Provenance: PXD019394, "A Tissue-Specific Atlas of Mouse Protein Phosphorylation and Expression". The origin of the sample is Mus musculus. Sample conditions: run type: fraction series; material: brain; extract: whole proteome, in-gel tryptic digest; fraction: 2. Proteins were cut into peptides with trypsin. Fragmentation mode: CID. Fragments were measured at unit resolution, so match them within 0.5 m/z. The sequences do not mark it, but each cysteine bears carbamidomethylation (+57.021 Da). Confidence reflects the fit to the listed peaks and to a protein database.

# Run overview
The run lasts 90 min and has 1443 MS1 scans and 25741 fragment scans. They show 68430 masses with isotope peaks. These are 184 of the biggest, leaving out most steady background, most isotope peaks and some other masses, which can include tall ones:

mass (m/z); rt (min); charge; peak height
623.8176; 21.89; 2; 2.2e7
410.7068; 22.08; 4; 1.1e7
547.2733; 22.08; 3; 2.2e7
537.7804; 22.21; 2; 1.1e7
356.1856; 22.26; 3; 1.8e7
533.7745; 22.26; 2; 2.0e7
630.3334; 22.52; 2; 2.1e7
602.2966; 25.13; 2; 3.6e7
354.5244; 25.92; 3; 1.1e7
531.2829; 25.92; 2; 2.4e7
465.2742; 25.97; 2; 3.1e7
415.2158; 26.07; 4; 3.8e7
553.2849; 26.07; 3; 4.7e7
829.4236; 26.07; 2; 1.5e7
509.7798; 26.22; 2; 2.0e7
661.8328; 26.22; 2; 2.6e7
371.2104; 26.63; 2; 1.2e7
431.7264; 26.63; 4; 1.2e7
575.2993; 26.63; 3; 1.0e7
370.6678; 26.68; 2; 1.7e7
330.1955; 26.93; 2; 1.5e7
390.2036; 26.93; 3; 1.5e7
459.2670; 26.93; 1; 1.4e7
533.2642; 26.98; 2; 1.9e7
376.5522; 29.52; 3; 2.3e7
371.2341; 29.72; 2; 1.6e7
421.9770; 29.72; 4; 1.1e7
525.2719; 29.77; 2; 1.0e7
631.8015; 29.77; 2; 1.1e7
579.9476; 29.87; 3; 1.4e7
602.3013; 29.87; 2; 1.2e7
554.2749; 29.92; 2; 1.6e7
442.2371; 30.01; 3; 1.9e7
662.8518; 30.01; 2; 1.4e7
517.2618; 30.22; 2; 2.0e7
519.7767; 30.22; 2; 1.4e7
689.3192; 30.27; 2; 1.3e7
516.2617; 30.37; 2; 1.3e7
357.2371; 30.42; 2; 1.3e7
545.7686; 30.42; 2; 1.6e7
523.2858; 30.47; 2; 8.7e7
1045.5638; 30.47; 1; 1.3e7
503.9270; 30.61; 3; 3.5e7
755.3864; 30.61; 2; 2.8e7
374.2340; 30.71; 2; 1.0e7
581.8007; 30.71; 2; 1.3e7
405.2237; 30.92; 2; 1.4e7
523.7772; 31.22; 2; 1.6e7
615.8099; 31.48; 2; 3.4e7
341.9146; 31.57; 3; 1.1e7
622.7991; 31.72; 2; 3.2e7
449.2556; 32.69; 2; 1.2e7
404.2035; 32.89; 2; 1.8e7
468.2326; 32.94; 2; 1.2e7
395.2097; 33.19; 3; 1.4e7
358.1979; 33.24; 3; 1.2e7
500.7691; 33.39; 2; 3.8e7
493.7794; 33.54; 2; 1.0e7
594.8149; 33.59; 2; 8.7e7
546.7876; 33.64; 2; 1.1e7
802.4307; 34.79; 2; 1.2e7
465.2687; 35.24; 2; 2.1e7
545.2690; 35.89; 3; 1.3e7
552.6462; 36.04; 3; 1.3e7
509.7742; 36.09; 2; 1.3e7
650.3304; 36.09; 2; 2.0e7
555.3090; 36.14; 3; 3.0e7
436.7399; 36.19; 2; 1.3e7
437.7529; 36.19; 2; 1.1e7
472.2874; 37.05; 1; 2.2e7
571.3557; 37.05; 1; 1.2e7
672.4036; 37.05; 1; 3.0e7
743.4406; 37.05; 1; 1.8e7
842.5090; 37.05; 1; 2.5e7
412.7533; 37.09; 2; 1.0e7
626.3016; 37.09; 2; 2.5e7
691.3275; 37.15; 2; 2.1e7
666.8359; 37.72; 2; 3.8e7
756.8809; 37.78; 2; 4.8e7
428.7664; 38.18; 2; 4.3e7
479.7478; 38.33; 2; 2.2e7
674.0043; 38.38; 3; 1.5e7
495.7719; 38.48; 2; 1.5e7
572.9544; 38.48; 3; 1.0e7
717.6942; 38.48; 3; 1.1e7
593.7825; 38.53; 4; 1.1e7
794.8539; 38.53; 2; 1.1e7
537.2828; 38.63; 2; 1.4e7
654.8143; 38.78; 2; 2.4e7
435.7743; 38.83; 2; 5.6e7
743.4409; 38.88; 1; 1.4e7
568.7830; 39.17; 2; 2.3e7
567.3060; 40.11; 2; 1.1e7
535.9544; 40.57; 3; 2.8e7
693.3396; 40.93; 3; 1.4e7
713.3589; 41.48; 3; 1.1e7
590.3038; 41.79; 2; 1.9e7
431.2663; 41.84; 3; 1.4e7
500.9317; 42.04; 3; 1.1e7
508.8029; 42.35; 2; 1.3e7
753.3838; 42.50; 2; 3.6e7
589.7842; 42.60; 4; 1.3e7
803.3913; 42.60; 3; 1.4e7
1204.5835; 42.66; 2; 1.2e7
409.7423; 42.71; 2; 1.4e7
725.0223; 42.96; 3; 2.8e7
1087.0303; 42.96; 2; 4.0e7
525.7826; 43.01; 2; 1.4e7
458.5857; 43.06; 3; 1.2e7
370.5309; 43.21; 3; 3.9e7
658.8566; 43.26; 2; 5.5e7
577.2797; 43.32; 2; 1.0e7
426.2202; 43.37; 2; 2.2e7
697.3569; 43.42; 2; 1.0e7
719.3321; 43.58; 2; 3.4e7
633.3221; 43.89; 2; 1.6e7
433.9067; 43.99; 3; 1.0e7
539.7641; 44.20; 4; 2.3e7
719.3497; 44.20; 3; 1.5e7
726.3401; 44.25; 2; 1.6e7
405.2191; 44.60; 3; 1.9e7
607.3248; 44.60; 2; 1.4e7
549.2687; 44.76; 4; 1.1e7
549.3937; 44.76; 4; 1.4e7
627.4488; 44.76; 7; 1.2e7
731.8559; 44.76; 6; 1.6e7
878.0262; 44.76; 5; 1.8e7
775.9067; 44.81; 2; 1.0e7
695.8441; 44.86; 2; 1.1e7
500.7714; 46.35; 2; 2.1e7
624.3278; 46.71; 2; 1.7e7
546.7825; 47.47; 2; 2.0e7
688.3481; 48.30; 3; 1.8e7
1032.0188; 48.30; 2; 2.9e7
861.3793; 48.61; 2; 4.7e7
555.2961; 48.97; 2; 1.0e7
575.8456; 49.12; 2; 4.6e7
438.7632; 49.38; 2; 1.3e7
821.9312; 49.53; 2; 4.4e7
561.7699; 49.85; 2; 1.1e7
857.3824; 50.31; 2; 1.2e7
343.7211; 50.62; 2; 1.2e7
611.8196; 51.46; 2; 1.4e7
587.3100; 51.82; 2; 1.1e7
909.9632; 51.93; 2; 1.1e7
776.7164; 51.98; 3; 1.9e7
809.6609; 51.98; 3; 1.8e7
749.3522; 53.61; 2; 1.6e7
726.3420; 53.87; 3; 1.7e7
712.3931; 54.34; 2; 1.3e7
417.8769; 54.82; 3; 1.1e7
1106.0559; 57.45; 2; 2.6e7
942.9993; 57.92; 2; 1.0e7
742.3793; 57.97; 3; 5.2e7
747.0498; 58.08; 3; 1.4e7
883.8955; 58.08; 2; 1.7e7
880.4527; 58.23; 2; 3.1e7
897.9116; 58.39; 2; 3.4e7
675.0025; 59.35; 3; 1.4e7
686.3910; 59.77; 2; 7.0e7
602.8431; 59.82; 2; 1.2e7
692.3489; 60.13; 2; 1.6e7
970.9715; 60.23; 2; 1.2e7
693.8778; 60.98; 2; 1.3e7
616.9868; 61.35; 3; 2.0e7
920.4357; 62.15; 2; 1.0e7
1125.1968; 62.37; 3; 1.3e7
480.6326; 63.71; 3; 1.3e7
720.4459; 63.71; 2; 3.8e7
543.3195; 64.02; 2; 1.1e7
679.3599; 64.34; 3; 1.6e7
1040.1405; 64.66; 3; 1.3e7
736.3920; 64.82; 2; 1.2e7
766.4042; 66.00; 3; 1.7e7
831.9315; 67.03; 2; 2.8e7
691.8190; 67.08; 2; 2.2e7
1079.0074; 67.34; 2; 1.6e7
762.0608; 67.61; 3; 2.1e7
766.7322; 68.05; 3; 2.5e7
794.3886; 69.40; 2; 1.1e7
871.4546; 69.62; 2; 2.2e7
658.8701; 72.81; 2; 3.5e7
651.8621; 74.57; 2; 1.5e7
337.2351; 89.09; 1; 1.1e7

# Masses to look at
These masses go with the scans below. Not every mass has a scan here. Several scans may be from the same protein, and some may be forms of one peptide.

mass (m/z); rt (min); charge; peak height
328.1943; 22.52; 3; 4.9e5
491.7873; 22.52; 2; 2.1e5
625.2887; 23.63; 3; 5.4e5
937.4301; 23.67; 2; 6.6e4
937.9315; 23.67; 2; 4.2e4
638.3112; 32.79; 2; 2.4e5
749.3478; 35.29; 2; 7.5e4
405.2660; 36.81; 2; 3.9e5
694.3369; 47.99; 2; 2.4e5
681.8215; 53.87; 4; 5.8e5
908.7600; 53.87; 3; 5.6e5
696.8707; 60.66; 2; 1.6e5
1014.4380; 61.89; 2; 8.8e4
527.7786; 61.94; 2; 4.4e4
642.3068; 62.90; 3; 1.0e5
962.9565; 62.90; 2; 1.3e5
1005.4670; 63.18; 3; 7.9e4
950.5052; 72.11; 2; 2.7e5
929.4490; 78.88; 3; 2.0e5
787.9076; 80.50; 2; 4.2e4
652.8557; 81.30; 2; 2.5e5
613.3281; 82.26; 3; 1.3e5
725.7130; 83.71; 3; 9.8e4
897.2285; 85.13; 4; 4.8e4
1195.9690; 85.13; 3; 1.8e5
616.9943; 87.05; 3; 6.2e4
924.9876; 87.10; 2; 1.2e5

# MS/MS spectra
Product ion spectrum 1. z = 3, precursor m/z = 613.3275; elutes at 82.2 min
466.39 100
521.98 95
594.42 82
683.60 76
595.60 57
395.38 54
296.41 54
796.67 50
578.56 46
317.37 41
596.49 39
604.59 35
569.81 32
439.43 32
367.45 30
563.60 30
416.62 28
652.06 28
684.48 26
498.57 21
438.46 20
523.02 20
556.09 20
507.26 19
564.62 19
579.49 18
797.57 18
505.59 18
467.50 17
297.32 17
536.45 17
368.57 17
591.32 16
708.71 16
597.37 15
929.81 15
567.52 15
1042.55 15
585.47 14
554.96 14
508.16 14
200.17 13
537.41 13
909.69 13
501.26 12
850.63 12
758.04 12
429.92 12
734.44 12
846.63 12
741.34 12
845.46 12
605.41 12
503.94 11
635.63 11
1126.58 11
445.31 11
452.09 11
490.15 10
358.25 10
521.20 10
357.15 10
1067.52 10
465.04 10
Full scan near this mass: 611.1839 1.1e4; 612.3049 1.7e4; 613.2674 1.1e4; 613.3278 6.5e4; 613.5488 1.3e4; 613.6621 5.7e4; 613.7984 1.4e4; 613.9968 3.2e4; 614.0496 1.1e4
Call: SQREELDAILFIFEK 90%
Source protein: Ral GTPase-activating protein subunit alpha-1 (Ralgapa1, Q6GYP7)
Assignments:
536.45: y4
683.60: y5
796.67: y6
909.69: y7
604.59: y10++
501.26: b4
429.92: b7++
1042.55: b9
521.98: b9++
578.56: b10++
652.06: b11++
708.71: b12++
846.63: b14++
684.48: y5 iso1
797.57: y6 iso1

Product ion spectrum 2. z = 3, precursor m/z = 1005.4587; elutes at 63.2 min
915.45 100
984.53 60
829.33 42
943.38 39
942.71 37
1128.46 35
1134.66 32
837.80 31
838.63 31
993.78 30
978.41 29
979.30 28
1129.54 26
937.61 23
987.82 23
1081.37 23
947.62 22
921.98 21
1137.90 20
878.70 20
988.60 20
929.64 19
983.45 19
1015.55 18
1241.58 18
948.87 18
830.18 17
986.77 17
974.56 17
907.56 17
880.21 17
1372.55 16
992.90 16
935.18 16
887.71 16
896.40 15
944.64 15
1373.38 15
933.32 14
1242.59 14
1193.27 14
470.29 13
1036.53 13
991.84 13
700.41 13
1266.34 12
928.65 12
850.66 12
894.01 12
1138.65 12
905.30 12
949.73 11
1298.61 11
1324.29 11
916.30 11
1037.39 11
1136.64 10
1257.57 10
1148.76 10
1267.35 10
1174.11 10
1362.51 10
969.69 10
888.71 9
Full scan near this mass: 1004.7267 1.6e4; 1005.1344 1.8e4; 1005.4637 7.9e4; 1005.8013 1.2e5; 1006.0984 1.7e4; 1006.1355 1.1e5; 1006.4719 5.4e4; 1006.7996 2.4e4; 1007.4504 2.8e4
Call: LGTPDEQLEM(ox)ANCQAVILSVEDDTGHR 90%
Source protein: Stalled ribosome sensor GCN1 (Gcn1, E9PVA8)
Assignments:
470.29: y4
700.41: y6
829.33: y7
1015.55: y9
1128.46: y10
1241.58: y11
850.66: y15++
907.56: y16++
1266.34: y22++
915.45: y24+++
983.45: b9
837.80: b15++
830.18: y7 iso1
1129.54: y10 iso1
1242.59: y11 iso1

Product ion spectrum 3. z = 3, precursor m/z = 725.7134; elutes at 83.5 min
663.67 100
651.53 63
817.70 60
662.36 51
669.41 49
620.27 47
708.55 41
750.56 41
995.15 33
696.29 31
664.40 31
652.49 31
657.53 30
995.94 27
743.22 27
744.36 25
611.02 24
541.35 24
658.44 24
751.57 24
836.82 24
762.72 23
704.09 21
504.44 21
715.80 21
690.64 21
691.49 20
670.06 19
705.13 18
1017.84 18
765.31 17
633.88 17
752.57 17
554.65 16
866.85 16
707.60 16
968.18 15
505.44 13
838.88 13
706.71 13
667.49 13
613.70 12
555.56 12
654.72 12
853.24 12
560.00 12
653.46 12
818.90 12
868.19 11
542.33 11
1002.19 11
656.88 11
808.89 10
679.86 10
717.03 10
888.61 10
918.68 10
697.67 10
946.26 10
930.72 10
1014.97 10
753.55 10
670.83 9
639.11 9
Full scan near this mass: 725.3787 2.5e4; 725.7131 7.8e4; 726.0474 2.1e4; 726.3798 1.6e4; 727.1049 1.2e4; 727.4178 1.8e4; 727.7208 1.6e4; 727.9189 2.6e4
Call: GEPDAAPLSAPAFSLVFPM(ox)LK selected as M+1 50%
Source protein: Stalled ribosome sensor GCN1 (Gcn1, E9PVA8), if the peptide is right
Assignments:
504.44: y4
651.53: y5
750.56: y6
817.70: y15++
853.24: y16++
888.61: y17++
946.26: y18++
541.35: b6
762.72: b16++
542.33: b6 iso1
652.49: y5 iso1

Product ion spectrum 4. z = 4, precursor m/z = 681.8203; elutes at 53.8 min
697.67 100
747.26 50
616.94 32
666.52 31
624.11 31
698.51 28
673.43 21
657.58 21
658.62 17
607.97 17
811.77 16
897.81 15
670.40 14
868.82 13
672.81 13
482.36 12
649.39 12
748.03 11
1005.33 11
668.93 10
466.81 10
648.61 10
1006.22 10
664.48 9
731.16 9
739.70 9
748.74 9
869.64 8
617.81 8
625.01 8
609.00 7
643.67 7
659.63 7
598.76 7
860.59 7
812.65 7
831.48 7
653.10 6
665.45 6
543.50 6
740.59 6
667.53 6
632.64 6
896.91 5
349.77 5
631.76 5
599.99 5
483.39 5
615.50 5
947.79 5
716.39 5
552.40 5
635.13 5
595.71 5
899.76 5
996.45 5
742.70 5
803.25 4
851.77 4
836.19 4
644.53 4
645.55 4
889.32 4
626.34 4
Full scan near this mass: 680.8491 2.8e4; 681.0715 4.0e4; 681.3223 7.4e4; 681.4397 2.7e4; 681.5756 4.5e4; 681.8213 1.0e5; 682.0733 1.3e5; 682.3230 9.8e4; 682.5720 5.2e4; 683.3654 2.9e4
Call: HFSQSEDTGNEVFGALHEEQPLPR 99%
Source protein: Ral GTPase-activating protein subunit alpha-1 (Ralgapa1, Q6GYP7)
Assignments:
482.36: y4
624.11: y11++
697.67: y12++
747.26: y13++
811.77: y14++
868.82: y15++
716.39: b6
831.48: b7
466.81: b8++
616.94: b11++
666.52: b12++
748.74: b20+++
739.70: b13++ or y6
1005.33: y18++ or y8
483.39: y4 iso1

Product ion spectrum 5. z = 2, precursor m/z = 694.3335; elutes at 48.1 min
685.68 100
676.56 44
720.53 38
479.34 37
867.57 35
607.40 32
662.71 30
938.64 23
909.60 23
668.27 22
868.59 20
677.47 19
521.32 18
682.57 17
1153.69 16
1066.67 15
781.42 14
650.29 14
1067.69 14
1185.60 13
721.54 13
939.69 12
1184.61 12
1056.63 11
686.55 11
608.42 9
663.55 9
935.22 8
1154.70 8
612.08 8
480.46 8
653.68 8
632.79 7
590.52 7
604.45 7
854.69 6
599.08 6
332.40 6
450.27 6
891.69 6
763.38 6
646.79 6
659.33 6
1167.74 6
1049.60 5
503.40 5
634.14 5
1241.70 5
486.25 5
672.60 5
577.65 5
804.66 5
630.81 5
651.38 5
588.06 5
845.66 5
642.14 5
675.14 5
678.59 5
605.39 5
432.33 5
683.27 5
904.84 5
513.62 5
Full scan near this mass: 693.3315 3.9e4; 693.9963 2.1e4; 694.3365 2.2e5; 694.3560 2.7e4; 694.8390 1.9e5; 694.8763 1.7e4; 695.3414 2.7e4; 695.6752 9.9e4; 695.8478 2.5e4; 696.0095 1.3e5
Call: M(ox)SSQAFLQFQGK 90%
Source protein: Ral GTPase-activating protein subunit alpha-1 (Ralgapa1, Q6GYP7)
Assignments:
332.40: y3
479.34: y4
607.40: y5
720.53: y6
867.57: y7
938.64: y8
1066.67: y9
1153.69: y10
450.27: b4
521.32: b5
668.27: b6
781.42: b7
909.60: b8
1056.63: b9
1184.61: b10
1241.70: b11
1049.60: y9-NH3
612.08: y11-H2O++
432.33: b4-H2O
503.40: b5-H2O
650.29: b6-H2O
763.38: b7-H2O
1167.74: b10-NH3
685.68: precursor-H2O++
480.46: y4 iso1
608.42: y5 iso1
721.54: y6 iso1
868.59: y7 iso1
939.69: y8 iso1
1154.70: y10 iso1

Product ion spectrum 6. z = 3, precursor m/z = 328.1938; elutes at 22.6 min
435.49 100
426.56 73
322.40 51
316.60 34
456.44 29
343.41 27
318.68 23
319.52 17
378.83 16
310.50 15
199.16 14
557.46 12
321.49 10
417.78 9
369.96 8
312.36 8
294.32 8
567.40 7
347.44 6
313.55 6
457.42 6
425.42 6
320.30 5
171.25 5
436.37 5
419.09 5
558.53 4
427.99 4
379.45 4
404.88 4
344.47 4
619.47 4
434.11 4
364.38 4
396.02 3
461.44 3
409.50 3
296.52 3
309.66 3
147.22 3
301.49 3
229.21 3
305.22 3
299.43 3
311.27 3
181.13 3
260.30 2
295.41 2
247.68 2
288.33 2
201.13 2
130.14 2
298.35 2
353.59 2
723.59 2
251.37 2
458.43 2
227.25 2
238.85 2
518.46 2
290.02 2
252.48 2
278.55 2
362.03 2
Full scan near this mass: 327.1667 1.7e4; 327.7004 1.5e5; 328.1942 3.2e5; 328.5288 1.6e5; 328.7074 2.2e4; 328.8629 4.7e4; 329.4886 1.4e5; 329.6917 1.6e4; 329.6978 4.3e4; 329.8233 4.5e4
Call: LLHTGNSLK 95%
Source protein: Ral GTPase-activating protein subunit alpha-1 (Ralgapa1, Q6GYP7) (or a close relative)
Assignments:
147.22: y1
310.50: y6++
378.83: y7++
435.49: y8++
364.38: b3
318.68: b6++
369.96: y7-H2O++
199.16: a2
322.40: precursor-H2O+++

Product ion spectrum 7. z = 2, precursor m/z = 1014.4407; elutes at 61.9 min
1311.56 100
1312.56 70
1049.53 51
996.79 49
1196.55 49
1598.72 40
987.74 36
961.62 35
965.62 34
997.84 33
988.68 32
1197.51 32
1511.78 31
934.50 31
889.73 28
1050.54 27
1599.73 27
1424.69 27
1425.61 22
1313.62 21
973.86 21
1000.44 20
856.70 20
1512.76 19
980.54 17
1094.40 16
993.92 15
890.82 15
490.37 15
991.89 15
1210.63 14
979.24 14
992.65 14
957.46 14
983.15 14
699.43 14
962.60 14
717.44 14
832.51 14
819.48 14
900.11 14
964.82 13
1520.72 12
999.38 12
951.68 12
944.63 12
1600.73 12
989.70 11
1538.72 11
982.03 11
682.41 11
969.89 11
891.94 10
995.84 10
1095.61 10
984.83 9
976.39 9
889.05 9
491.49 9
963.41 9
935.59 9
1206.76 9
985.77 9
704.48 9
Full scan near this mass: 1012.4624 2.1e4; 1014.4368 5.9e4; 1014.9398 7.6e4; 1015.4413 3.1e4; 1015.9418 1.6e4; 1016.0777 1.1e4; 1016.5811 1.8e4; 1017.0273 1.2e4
Call: NDSLSSLDFDDDDVDLSR 99%
Source protein: Adenomatous polyposis coli protein (Apc, Q61315)
Assignments:
490.37: y4
704.48: y6
819.48: y7
934.50: y8
1049.53: y9
1196.55: y10
1311.56: y11
1424.69: y12
1511.78: y13
1598.72: y14
856.70: y15++
900.11: y16++
957.46: y17++
717.44: b7
832.51: b8
1094.40: b10
1538.72: b14
699.43: b7-H2O
1520.72: b14-H2O
935.59: y8 iso1
1050.54: y9 iso1
1197.51: y10 iso1
1312.56: y11 iso1
1425.61: y12 iso1
1512.76: y13 iso1
1599.73: y14 iso1

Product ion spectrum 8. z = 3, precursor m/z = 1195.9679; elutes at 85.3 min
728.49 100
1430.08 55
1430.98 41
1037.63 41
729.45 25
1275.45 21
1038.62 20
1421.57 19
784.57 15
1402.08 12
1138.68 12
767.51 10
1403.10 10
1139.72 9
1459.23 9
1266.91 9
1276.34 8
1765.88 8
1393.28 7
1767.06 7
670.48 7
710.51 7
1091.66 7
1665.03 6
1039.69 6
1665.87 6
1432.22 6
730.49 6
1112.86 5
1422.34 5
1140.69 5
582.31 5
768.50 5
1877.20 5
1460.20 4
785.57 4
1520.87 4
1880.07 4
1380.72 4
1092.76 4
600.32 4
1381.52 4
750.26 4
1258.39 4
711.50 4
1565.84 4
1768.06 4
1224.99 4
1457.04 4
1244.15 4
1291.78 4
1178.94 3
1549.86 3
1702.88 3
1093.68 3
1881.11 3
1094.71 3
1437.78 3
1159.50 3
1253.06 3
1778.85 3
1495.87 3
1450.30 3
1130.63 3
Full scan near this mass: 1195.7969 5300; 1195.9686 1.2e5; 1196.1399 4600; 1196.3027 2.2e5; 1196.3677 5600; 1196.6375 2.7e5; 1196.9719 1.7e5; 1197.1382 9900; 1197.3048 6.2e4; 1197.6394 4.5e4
Call: TLDNLINPPLSLQETQVTIEEVTPLVPPQSGDK 90%
Source protein: Ral GTPase-activating protein subunit alpha-1 (Ralgapa1, Q6GYP7)
Assignments:
728.49: y7
1037.63: y10
1138.68: y11
1495.87: y14
1402.08: y26++
1459.23: y27++
670.48: b6
784.57: b7
1091.66: b10
1291.78: b12
1877.20: b17
1275.45: b23++
1430.08: b26++
767.51: b7-NH3
1520.87: a14
729.45: y7 iso1
768.50: b7-NH3 iso1
785.57: b7 iso1
1038.62: y10 iso1
1092.76: b10 iso1
1139.72: y11 iso1

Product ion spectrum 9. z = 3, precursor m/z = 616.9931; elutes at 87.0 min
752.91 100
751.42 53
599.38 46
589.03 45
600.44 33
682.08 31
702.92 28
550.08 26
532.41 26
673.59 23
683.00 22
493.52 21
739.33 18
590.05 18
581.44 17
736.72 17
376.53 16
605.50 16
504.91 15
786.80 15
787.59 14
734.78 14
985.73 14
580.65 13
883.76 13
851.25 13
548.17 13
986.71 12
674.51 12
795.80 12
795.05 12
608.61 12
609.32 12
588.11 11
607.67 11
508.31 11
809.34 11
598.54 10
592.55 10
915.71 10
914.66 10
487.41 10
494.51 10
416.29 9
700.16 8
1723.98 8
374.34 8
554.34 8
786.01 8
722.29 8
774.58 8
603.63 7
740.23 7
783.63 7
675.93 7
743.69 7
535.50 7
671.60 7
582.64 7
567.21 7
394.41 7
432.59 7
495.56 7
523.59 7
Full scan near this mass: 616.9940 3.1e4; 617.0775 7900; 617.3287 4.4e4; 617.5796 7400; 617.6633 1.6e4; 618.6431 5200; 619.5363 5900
Call: LFLLWLQALQDNCSK 99%
Source protein: Ral GTPase-activating protein subunit alpha-1 (Ralgapa1, Q6GYP7)
Assignments:
394.41: y3
508.31: y4
751.42: y6
376.53: y6++
532.41: y9++
589.03: y10++
682.08: y11++
795.05: y13++
374.34: b3
487.41: b4
673.59: b5
914.66: b7
985.73: b8
493.52: b8++
550.08: b9++
671.60: b11++
523.59: y9-H2O++
786.01: y13-H2O++
786.80: b6 or y13-NH3++
674.51: b5 iso1

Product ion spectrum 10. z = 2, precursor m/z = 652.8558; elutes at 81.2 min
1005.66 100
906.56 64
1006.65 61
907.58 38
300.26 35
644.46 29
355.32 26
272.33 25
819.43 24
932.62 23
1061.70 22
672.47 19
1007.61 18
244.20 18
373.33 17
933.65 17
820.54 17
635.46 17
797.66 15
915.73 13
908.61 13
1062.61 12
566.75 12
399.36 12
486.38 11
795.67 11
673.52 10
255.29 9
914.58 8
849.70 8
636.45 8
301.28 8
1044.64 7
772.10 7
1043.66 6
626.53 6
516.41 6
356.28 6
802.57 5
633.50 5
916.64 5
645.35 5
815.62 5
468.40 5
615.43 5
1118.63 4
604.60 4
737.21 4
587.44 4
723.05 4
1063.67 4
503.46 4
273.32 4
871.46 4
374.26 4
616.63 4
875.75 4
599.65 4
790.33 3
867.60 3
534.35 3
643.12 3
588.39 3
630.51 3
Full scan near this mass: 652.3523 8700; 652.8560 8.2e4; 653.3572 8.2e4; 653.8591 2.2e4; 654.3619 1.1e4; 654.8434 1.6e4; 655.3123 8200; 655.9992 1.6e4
Call: WLVSFWLEPK 99%
Source protein: Ral GTPase-activating protein subunit alpha-1 (Ralgapa1, Q6GYP7)
Assignments:
244.20: y2
373.33: y3
672.47: y5
906.56: y7
1005.66: y8
503.46: y8++
1118.63: y9
300.26: b2
399.36: b3
633.50: b5
932.62: b7
1061.70: b8
355.32: y3-H2O
615.43: b5-H2O
914.58: b7-H2O
1043.66: b8-H2O
272.33: a2
486.38: b4 or y4
819.43: b6 or y6
374.26: y3 iso1
673.52: y5 iso1
907.58: y7 iso1
933.65: b7 iso1
1006.65: y8 iso1
1062.61: b8 iso1

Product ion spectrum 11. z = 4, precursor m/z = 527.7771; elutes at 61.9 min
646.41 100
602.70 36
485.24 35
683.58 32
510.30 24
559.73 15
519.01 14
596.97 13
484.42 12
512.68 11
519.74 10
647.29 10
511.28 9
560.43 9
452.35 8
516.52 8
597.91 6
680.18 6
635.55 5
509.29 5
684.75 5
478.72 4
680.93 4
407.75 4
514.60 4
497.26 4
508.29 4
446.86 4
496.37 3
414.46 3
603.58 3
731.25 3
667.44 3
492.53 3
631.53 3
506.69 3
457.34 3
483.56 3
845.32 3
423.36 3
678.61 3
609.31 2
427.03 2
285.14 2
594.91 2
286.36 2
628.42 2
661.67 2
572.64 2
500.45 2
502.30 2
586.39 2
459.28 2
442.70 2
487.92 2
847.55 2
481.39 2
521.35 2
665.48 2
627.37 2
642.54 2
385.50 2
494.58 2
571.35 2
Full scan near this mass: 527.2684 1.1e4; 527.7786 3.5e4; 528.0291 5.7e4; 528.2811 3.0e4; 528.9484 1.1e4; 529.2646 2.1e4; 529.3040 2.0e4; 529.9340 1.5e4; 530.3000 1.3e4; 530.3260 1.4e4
Call: none found

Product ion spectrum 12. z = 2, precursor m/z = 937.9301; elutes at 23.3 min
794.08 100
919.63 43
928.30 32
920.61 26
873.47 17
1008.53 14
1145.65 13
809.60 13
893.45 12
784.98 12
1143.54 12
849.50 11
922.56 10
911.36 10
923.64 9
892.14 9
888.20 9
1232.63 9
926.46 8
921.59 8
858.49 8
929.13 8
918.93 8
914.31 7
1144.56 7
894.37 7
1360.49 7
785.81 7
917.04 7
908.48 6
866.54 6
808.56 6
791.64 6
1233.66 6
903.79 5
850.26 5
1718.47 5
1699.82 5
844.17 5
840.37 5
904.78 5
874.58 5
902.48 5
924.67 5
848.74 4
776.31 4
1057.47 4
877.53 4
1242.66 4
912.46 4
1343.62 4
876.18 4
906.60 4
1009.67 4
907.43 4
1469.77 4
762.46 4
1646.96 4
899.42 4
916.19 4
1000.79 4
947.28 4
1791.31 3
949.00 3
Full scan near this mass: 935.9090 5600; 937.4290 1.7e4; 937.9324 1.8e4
Call: SAEPEQSHSNTSTLTER selected as M+1 99%
Source protein: Ral GTPase-activating protein subunit alpha-1 (Ralgapa1, Q6GYP7)
Assignments:
1008.53: y9
1145.65: y10
1232.63: y11
794.08: y14++
858.49: y15++
866.54: b8
1469.77: b14
1699.82: b16
1343.62: y12-NH3
784.98: y14-H2O++
849.50: b8-NH3 or y15-H2O++
928.30: precursor-H2O++
1009.67: y9 iso1
1233.66: y11 iso1

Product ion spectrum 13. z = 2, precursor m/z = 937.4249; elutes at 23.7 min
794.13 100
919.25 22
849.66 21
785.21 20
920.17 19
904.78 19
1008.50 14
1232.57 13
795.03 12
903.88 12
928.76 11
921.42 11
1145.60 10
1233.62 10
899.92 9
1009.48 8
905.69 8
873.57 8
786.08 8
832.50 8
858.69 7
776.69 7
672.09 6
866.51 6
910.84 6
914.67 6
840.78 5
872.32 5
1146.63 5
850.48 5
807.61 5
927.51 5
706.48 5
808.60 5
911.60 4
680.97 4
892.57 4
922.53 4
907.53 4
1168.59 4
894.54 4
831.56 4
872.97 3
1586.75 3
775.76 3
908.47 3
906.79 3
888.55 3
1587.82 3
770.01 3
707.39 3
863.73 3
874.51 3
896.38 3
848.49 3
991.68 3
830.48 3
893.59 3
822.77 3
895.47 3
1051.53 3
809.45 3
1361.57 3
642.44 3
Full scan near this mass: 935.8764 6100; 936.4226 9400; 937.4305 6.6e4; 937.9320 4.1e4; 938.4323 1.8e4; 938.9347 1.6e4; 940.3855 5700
Call: SAEPEQSHSNTSTLTER 90%
Source protein: Ral GTPase-activating protein subunit alpha-1 (Ralgapa1, Q6GYP7)
Assignments:
706.48: y6
921.42: y8
1008.50: y9
1145.60: y10
1232.57: y11
680.97: y12++
1586.75: y14
794.13: y14++
866.51: b8
1168.59: b11
928.76: precursor-H2O++
922.53: y8 iso1
1009.48: y9 iso1
1146.63: y10 iso1
1233.62: y11 iso1
1587.82: y14 iso1

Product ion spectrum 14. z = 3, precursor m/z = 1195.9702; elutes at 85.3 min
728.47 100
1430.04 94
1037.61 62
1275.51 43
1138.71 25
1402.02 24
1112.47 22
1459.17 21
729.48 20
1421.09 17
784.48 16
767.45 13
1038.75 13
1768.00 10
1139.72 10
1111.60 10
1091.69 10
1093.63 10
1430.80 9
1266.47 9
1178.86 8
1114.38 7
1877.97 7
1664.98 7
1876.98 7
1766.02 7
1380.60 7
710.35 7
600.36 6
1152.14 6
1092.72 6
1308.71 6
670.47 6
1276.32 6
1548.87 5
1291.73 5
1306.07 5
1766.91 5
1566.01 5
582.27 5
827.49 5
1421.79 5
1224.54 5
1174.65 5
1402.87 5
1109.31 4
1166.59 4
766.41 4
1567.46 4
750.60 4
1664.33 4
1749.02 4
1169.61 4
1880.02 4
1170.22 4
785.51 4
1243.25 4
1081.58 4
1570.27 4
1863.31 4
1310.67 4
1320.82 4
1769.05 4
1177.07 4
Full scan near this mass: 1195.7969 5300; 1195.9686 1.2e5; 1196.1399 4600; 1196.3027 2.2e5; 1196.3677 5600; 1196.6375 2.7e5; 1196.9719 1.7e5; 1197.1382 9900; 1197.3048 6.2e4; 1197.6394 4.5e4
The same precursor as scan 8 and at about the same time. Recurring here: that scan's b17, b23++, b26++, y7, y10, y11, y26++ and y27++.
Call: TLDNLINPPLSLQETQVTIEEVTPLVPPQSGDK 90%
Source protein: Ral GTPase-activating protein subunit alpha-1 (Ralgapa1, Q6GYP7)
Assignments:
728.47: y7
827.49: y8
1037.61: y10
1138.71: y11
1402.02: y26++
1459.17: y27++
670.47: b6
784.48: b7
1091.69: b10
1178.86: b11
1291.73: b12
1548.87: b14
1876.98: b17
1275.51: b23++
1430.04: b26++
766.41: b7-H2O
767.45: b7-NH3
1266.47: b23-H2O++
1421.09: b26-H2O++
729.48: y7 iso1
785.51: b7 iso1
1038.75: y10 iso1
1092.72: b10 iso1
1139.72: y11 iso1
1877.97: b17 iso1

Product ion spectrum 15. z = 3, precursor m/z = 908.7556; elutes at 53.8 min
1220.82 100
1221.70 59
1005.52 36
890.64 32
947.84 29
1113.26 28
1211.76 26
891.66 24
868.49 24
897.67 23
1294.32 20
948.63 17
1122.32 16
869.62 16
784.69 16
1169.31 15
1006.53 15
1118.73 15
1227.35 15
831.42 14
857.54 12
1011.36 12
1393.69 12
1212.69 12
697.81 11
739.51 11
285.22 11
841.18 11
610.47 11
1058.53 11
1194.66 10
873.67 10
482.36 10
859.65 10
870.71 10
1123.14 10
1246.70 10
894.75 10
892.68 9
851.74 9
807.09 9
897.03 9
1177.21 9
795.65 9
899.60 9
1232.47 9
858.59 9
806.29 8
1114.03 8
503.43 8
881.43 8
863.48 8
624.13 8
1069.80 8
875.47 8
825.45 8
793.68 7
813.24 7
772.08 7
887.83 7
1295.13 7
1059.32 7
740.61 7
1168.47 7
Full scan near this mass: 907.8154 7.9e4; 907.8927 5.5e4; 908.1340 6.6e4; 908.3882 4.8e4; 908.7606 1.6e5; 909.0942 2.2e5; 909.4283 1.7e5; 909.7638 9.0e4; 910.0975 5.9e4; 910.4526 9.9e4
Same neutral mass as scan 4, in a different charge state and at about the same time. The peaks in common include scan 4's b7, y4, y11++ and y12++.
Call: HFSQSEDTGNEVFGALHEEQPLPR 99%
Source protein: Ral GTPase-activating protein subunit alpha-1 (Ralgapa1, Q6GYP7)
Assignments:
482.36: y4
610.47: y5
739.51: y6
1005.52: y8
503.43: y8++
1118.73: y9
1246.70: y11
624.13: y11++
1393.69: y12
697.81: y12++
897.03: y16++
947.84: y17++
1069.80: y19++
1177.21: y21++
1220.82: y22++
1294.32: y23++
863.48: y23+++
285.22: b2
831.42: b7
1232.47: b11
1122.32: b20++
1227.35: b22++
1211.76: y22-H2O++
813.24: b7-H2O
868.49: y7 or y15++
1113.26: y20++ or b20-H2O++
1006.53: y8 iso1

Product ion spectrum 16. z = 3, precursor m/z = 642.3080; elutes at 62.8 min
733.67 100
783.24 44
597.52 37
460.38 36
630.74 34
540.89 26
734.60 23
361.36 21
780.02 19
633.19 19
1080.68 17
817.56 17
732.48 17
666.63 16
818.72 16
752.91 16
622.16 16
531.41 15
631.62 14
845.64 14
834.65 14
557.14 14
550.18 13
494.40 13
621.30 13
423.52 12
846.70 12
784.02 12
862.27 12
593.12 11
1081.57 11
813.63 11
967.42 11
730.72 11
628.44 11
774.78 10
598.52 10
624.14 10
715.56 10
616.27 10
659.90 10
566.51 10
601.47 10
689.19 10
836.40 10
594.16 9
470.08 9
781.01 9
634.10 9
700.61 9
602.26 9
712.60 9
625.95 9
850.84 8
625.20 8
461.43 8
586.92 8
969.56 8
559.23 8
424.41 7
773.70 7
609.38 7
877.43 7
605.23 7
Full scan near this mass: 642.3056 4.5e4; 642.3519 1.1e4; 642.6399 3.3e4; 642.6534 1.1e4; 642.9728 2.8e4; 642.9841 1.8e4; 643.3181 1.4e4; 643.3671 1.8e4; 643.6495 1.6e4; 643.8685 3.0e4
Call: YSNEVQDMILSNAVADR 99%
Source protein: Stalled ribosome sensor GCN1 (Gcn1, E9PVA8)
Assignments:
361.36: y3
460.38: y4
531.41: y5
732.48: y7
845.64: y8
423.52: y8++
494.40: b4
836.40: b7
1080.68: b9
540.89: b9++
597.52: b10++
733.67: b13++
783.24: b14++
628.44: y6-NH3
461.43: y4 iso1
1081.57: b9 iso1

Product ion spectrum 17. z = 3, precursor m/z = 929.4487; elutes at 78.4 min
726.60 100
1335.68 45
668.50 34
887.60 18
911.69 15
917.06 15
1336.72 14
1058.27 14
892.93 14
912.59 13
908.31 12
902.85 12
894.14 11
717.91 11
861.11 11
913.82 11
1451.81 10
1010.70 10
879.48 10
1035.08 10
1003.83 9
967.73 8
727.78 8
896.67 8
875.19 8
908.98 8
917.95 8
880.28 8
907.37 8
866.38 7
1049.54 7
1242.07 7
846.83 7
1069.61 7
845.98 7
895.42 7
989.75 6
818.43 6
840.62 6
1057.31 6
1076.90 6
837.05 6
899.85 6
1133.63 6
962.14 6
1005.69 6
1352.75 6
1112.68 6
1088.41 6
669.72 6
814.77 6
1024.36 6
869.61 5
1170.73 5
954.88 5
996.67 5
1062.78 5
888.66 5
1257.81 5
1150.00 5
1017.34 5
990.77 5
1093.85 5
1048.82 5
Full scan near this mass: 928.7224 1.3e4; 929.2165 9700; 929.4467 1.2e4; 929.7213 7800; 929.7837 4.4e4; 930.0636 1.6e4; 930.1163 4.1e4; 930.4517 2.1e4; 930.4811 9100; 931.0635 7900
Call: LPPLNSETGGNSANVPDLMDEFIAER 90%
Source protein: Ral GTPase-activating protein subunit alpha-1 (Ralgapa1, Q6GYP7)
Assignments:
879.48: y7
1010.70: y8
1335.68: y11
1352.75: b14
1451.81: b15
726.60: b15++
1336.72: y11 iso1

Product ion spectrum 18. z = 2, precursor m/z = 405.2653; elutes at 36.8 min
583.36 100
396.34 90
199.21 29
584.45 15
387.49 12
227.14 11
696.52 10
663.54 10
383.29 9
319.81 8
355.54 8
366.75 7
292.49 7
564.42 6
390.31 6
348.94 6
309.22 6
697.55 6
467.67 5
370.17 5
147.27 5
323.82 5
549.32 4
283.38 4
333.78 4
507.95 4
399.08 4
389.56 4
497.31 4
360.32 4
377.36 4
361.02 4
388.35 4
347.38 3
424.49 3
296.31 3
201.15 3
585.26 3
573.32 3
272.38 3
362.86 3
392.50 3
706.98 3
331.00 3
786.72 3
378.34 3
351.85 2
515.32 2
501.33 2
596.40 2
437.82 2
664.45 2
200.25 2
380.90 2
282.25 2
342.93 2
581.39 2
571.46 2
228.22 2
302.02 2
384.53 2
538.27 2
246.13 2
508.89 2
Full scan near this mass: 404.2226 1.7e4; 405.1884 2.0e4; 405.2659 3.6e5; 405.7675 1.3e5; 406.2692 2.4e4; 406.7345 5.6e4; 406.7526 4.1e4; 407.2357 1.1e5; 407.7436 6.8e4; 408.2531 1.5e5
Call: LISIHVK 90%
Source protein: Stalled ribosome sensor GCN1 (Gcn1, E9PVA8)
Assignments:
147.27: y1
246.13: y2
383.29: y3
583.36: y5
696.52: y6
227.14: b2
564.42: b5
663.54: b6
296.31: b3-H2O
199.21: a2
396.34: precursor-H2O++
584.45: y5 iso1
664.45: b6 iso1
697.55: y6 iso1

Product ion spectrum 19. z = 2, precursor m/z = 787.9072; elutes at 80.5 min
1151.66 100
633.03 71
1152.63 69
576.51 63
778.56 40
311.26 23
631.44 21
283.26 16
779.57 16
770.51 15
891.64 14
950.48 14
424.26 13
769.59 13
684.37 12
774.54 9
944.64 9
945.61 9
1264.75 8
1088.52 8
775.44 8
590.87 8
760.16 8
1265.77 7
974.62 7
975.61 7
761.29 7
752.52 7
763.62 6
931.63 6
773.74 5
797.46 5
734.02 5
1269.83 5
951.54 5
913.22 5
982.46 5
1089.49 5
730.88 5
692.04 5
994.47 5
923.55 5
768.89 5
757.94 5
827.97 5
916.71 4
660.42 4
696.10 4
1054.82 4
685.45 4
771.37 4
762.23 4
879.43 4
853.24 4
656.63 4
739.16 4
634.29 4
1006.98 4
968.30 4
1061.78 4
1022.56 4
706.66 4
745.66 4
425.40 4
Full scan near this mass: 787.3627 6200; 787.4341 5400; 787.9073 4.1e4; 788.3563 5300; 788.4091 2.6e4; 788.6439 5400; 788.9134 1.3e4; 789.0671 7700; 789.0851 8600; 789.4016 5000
Call: FYLPYIFPNICK 99%
Source protein: Ral GTPase-activating protein subunit alpha-1 (Ralgapa1, Q6GYP7)
Assignments:
631.44: y5
778.56: y6
891.64: y7
1151.66: y9
576.51: y9++
1264.75: y10
633.03: y10++
311.26: b2
424.26: b3
684.37: b5
797.46: b6
944.64: b7
283.26: a2
769.59: a6
425.40: b3 iso1
685.45: b5 iso1
779.57: y6 iso1
1152.63: y9 iso1
1265.77: y10 iso1

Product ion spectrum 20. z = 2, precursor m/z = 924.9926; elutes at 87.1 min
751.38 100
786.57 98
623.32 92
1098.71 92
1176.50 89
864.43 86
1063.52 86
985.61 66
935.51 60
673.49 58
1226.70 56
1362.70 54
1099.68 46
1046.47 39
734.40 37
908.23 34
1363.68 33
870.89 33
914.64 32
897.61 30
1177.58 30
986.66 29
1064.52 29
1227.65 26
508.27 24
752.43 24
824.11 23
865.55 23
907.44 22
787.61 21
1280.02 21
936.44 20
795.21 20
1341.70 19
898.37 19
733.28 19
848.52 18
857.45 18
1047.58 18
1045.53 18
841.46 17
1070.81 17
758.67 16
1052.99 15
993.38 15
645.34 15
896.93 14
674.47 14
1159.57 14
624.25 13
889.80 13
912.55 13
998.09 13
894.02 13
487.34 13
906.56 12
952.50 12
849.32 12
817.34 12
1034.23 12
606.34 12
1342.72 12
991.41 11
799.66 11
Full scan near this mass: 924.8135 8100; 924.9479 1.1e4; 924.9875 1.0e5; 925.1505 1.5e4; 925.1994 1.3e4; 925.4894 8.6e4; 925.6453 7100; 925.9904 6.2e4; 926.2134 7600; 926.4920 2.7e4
The same neutral mass as scan 9, in a different charge state and at about the same time. The peaks in common include that scan's b4, b5, b7, b8, y4, y6 and y13++.
Call: LFLLWLQALQDNCSK 90%
Source protein: Ral GTPase-activating protein subunit alpha-1 (Ralgapa1, Q6GYP7)
Assignments:
508.27: y4
623.32: y5
751.38: y6
864.43: y7
935.51: y8
1063.52: y9
1176.50: y10
1362.70: y11
795.21: y13++
487.34: b4
673.49: b5
786.57: b6
914.64: b7
985.61: b8
1098.71: b9
1226.70: b10
1341.70: b11
1045.53: y9-H2O
1159.57: y10-NH3
897.61: b7-NH3
624.25: y5 iso1
674.47: b5 iso1
752.43: y6 iso1
787.61: b6 iso1
865.55: y7 iso1
936.44: y8 iso1
986.66: b8 iso1
1064.52: y9 iso1
1099.68: b9 iso1
1177.58: y10 iso1
1227.65: b10 iso1
1342.72: b11 iso1
1363.68: y11 iso1

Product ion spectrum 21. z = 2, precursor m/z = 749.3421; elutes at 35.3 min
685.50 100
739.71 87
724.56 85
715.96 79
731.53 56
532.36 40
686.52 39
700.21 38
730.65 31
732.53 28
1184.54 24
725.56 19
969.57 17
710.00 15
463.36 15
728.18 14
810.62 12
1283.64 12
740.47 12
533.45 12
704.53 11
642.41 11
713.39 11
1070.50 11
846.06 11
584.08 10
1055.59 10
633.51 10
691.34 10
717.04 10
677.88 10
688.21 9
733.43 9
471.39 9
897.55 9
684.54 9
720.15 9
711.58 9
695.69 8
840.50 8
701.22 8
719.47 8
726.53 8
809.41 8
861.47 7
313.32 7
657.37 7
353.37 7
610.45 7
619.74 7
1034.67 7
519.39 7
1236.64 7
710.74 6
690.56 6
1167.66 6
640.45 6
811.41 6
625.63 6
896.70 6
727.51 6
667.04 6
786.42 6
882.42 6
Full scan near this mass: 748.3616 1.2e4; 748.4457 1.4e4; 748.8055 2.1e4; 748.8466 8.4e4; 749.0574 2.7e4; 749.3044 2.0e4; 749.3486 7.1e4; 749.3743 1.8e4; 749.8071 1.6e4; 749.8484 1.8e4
Call: VNVNTEETFSDNK selected as M+1 90%
Source protein: Adenomatous polyposis coli protein (Apc, Q61315)
Assignments:
463.36: y4
610.45: y5
840.50: y7
969.57: y8
1070.50: y9
1184.54: y10
1283.64: y11
642.41: y11++
313.32: b3
657.37: b6
786.42: b7
1034.67: b9
1236.64: b11
1167.66: y10-NH3
633.51: y11-H2O++
690.56: y12-H2O++
640.45: b6-NH3
739.71: precursor-H2O++

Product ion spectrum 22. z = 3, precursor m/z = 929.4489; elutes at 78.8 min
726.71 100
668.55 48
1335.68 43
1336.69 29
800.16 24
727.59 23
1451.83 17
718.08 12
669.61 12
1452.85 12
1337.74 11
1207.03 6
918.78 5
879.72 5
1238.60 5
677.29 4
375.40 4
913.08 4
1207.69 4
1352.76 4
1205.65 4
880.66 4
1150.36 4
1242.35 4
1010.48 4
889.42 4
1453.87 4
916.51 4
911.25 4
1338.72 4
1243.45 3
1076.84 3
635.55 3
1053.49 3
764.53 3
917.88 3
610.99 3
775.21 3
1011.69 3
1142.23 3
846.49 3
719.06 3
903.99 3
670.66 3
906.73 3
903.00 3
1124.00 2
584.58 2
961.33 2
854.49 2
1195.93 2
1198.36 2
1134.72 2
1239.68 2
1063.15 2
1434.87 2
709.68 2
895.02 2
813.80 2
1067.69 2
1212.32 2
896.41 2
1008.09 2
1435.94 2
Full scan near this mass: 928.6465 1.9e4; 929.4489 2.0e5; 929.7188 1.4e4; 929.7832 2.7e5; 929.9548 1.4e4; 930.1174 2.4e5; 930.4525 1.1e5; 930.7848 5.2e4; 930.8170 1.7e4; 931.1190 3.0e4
The same precursor as scan 17 and at about the same time. The peaks in common include that scan's b14, b15, b15++, y8 and y11.
Call: LPPLNSETGGNSANVPDLMDEFIAER 90%
Source protein: Ral GTPase-activating protein subunit alpha-1 (Ralgapa1, Q6GYP7)
Assignments:
375.40: y3
635.55: y5
764.53: y6
1010.48: y8
1335.68: y11
911.25: y16++
1352.76: b14
1451.83: b15
726.71: b15++
1242.35: b24++
1336.69: y11 iso1
1452.85: b15 iso1

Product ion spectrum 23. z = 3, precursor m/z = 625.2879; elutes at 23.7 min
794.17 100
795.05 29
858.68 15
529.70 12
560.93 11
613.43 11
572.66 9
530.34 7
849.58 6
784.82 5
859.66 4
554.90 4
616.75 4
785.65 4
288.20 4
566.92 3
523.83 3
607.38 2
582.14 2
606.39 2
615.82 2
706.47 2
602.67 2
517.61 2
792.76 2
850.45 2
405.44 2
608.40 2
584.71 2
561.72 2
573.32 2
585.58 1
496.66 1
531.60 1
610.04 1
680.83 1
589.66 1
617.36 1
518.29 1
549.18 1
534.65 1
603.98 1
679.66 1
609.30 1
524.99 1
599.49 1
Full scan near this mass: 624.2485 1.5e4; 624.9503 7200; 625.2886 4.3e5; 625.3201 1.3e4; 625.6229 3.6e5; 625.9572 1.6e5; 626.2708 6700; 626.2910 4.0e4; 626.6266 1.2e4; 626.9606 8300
Call: SAEPEQSHSNTSTLTER 99%
Source protein: Ral GTPase-activating protein subunit alpha-1 (Ralgapa1, Q6GYP7)
Assignments:
706.47: y6
616.75: y11++
794.17: y14++
529.70: y14+++
858.68: y15++
572.66: y15+++
288.20: b3

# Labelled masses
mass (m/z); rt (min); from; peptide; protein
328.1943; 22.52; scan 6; LLHTGNSLK; Ralgapa1 (or a close relative)
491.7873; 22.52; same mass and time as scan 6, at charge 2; LLHTGNSLK; Ralgapa1 (or a close relative)
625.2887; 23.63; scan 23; SAEPEQSHSNTSTLTER; Ralgapa1
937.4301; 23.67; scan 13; SAEPEQSHSNTSTLTER; Ralgapa1
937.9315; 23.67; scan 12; SAEPEQSHSNTSTLTER selected as M+1; Ralgapa1
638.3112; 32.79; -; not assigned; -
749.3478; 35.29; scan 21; VNVNTEETFSDNK selected as M+1; Apc
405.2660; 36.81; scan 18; LISIHVK; Gcn1
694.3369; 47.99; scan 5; M(ox)SSQAFLQFQGK; Ralgapa1
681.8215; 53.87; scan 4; HFSQSEDTGNEVFGALHEEQPLPR; Ralgapa1
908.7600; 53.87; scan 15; HFSQSEDTGNEVFGALHEEQPLPR; Ralgapa1
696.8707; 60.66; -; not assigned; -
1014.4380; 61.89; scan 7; NDSLSSLDFDDDDVDLSR; Apc
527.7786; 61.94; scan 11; not assigned; -
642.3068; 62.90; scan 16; YSNEVQDMILSNAVADR; Gcn1
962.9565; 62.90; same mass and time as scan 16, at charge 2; YSNEVQDMILSNAVADR; Gcn1
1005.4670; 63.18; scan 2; LGTPDEQLEM(ox)ANCQAVILSVEDDTGHR; Gcn1
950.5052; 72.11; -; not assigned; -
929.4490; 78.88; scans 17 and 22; LPPLNSETGGNSANVPDLMDEFIAER; Ralgapa1
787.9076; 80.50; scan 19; FYLPYIFPNICK; Ralgapa1
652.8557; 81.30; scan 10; WLVSFWLEPK; Ralgapa1
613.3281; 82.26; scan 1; SQREELDAILFIFEK; Ralgapa1
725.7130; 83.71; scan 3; GEPDAAPLSAPAFSLVFPM(ox)LK selected as M+1 (only a guess); Gcn1, if the peptide is right
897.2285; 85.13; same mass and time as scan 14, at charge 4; TLDNLINPPLSLQETQVTIEEVTPLVPPQSGDK; Ralgapa1
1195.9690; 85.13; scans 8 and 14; TLDNLINPPLSLQETQVTIEEVTPLVPPQSGDK; Ralgapa1
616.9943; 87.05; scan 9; LFLLWLQALQDNCSK; Ralgapa1
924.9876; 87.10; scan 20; LFLLWLQALQDNCSK; Ralgapa1

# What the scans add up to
- Scans 1, 4, 5, 6, 8, 9, 10, 12, 13, 14, 15, 17, 19, 20, 22 and 23: 10 peptides of Ral GTPase-activating protein subunit alpha-1 (Ralgapa1, Q6GYP7). These scans cover residues 76-90, 115-123, 131-145, 169-201, 247-258, 308-317, 360-376, 595-606, 770-793 and 820-845 of its 2035 residues. 1 of the peptides could also come from a close relative.
- Scans 2, 16 and 18: 3 peptides of Stalled ribosome sensor GCN1 (Gcn1, E9PVA8). These scans cover residues 2124-2150, 2374-2380 and 2505-2521 of its 2671 residues. Scan 3 may belong here too.
- Scans 7 and 21: 2 peptides of Adenomatous polyposis coli protein (Apc, Q61315). These scans cover residues 1795-1807 and 1857-1874 of its 2845 residues.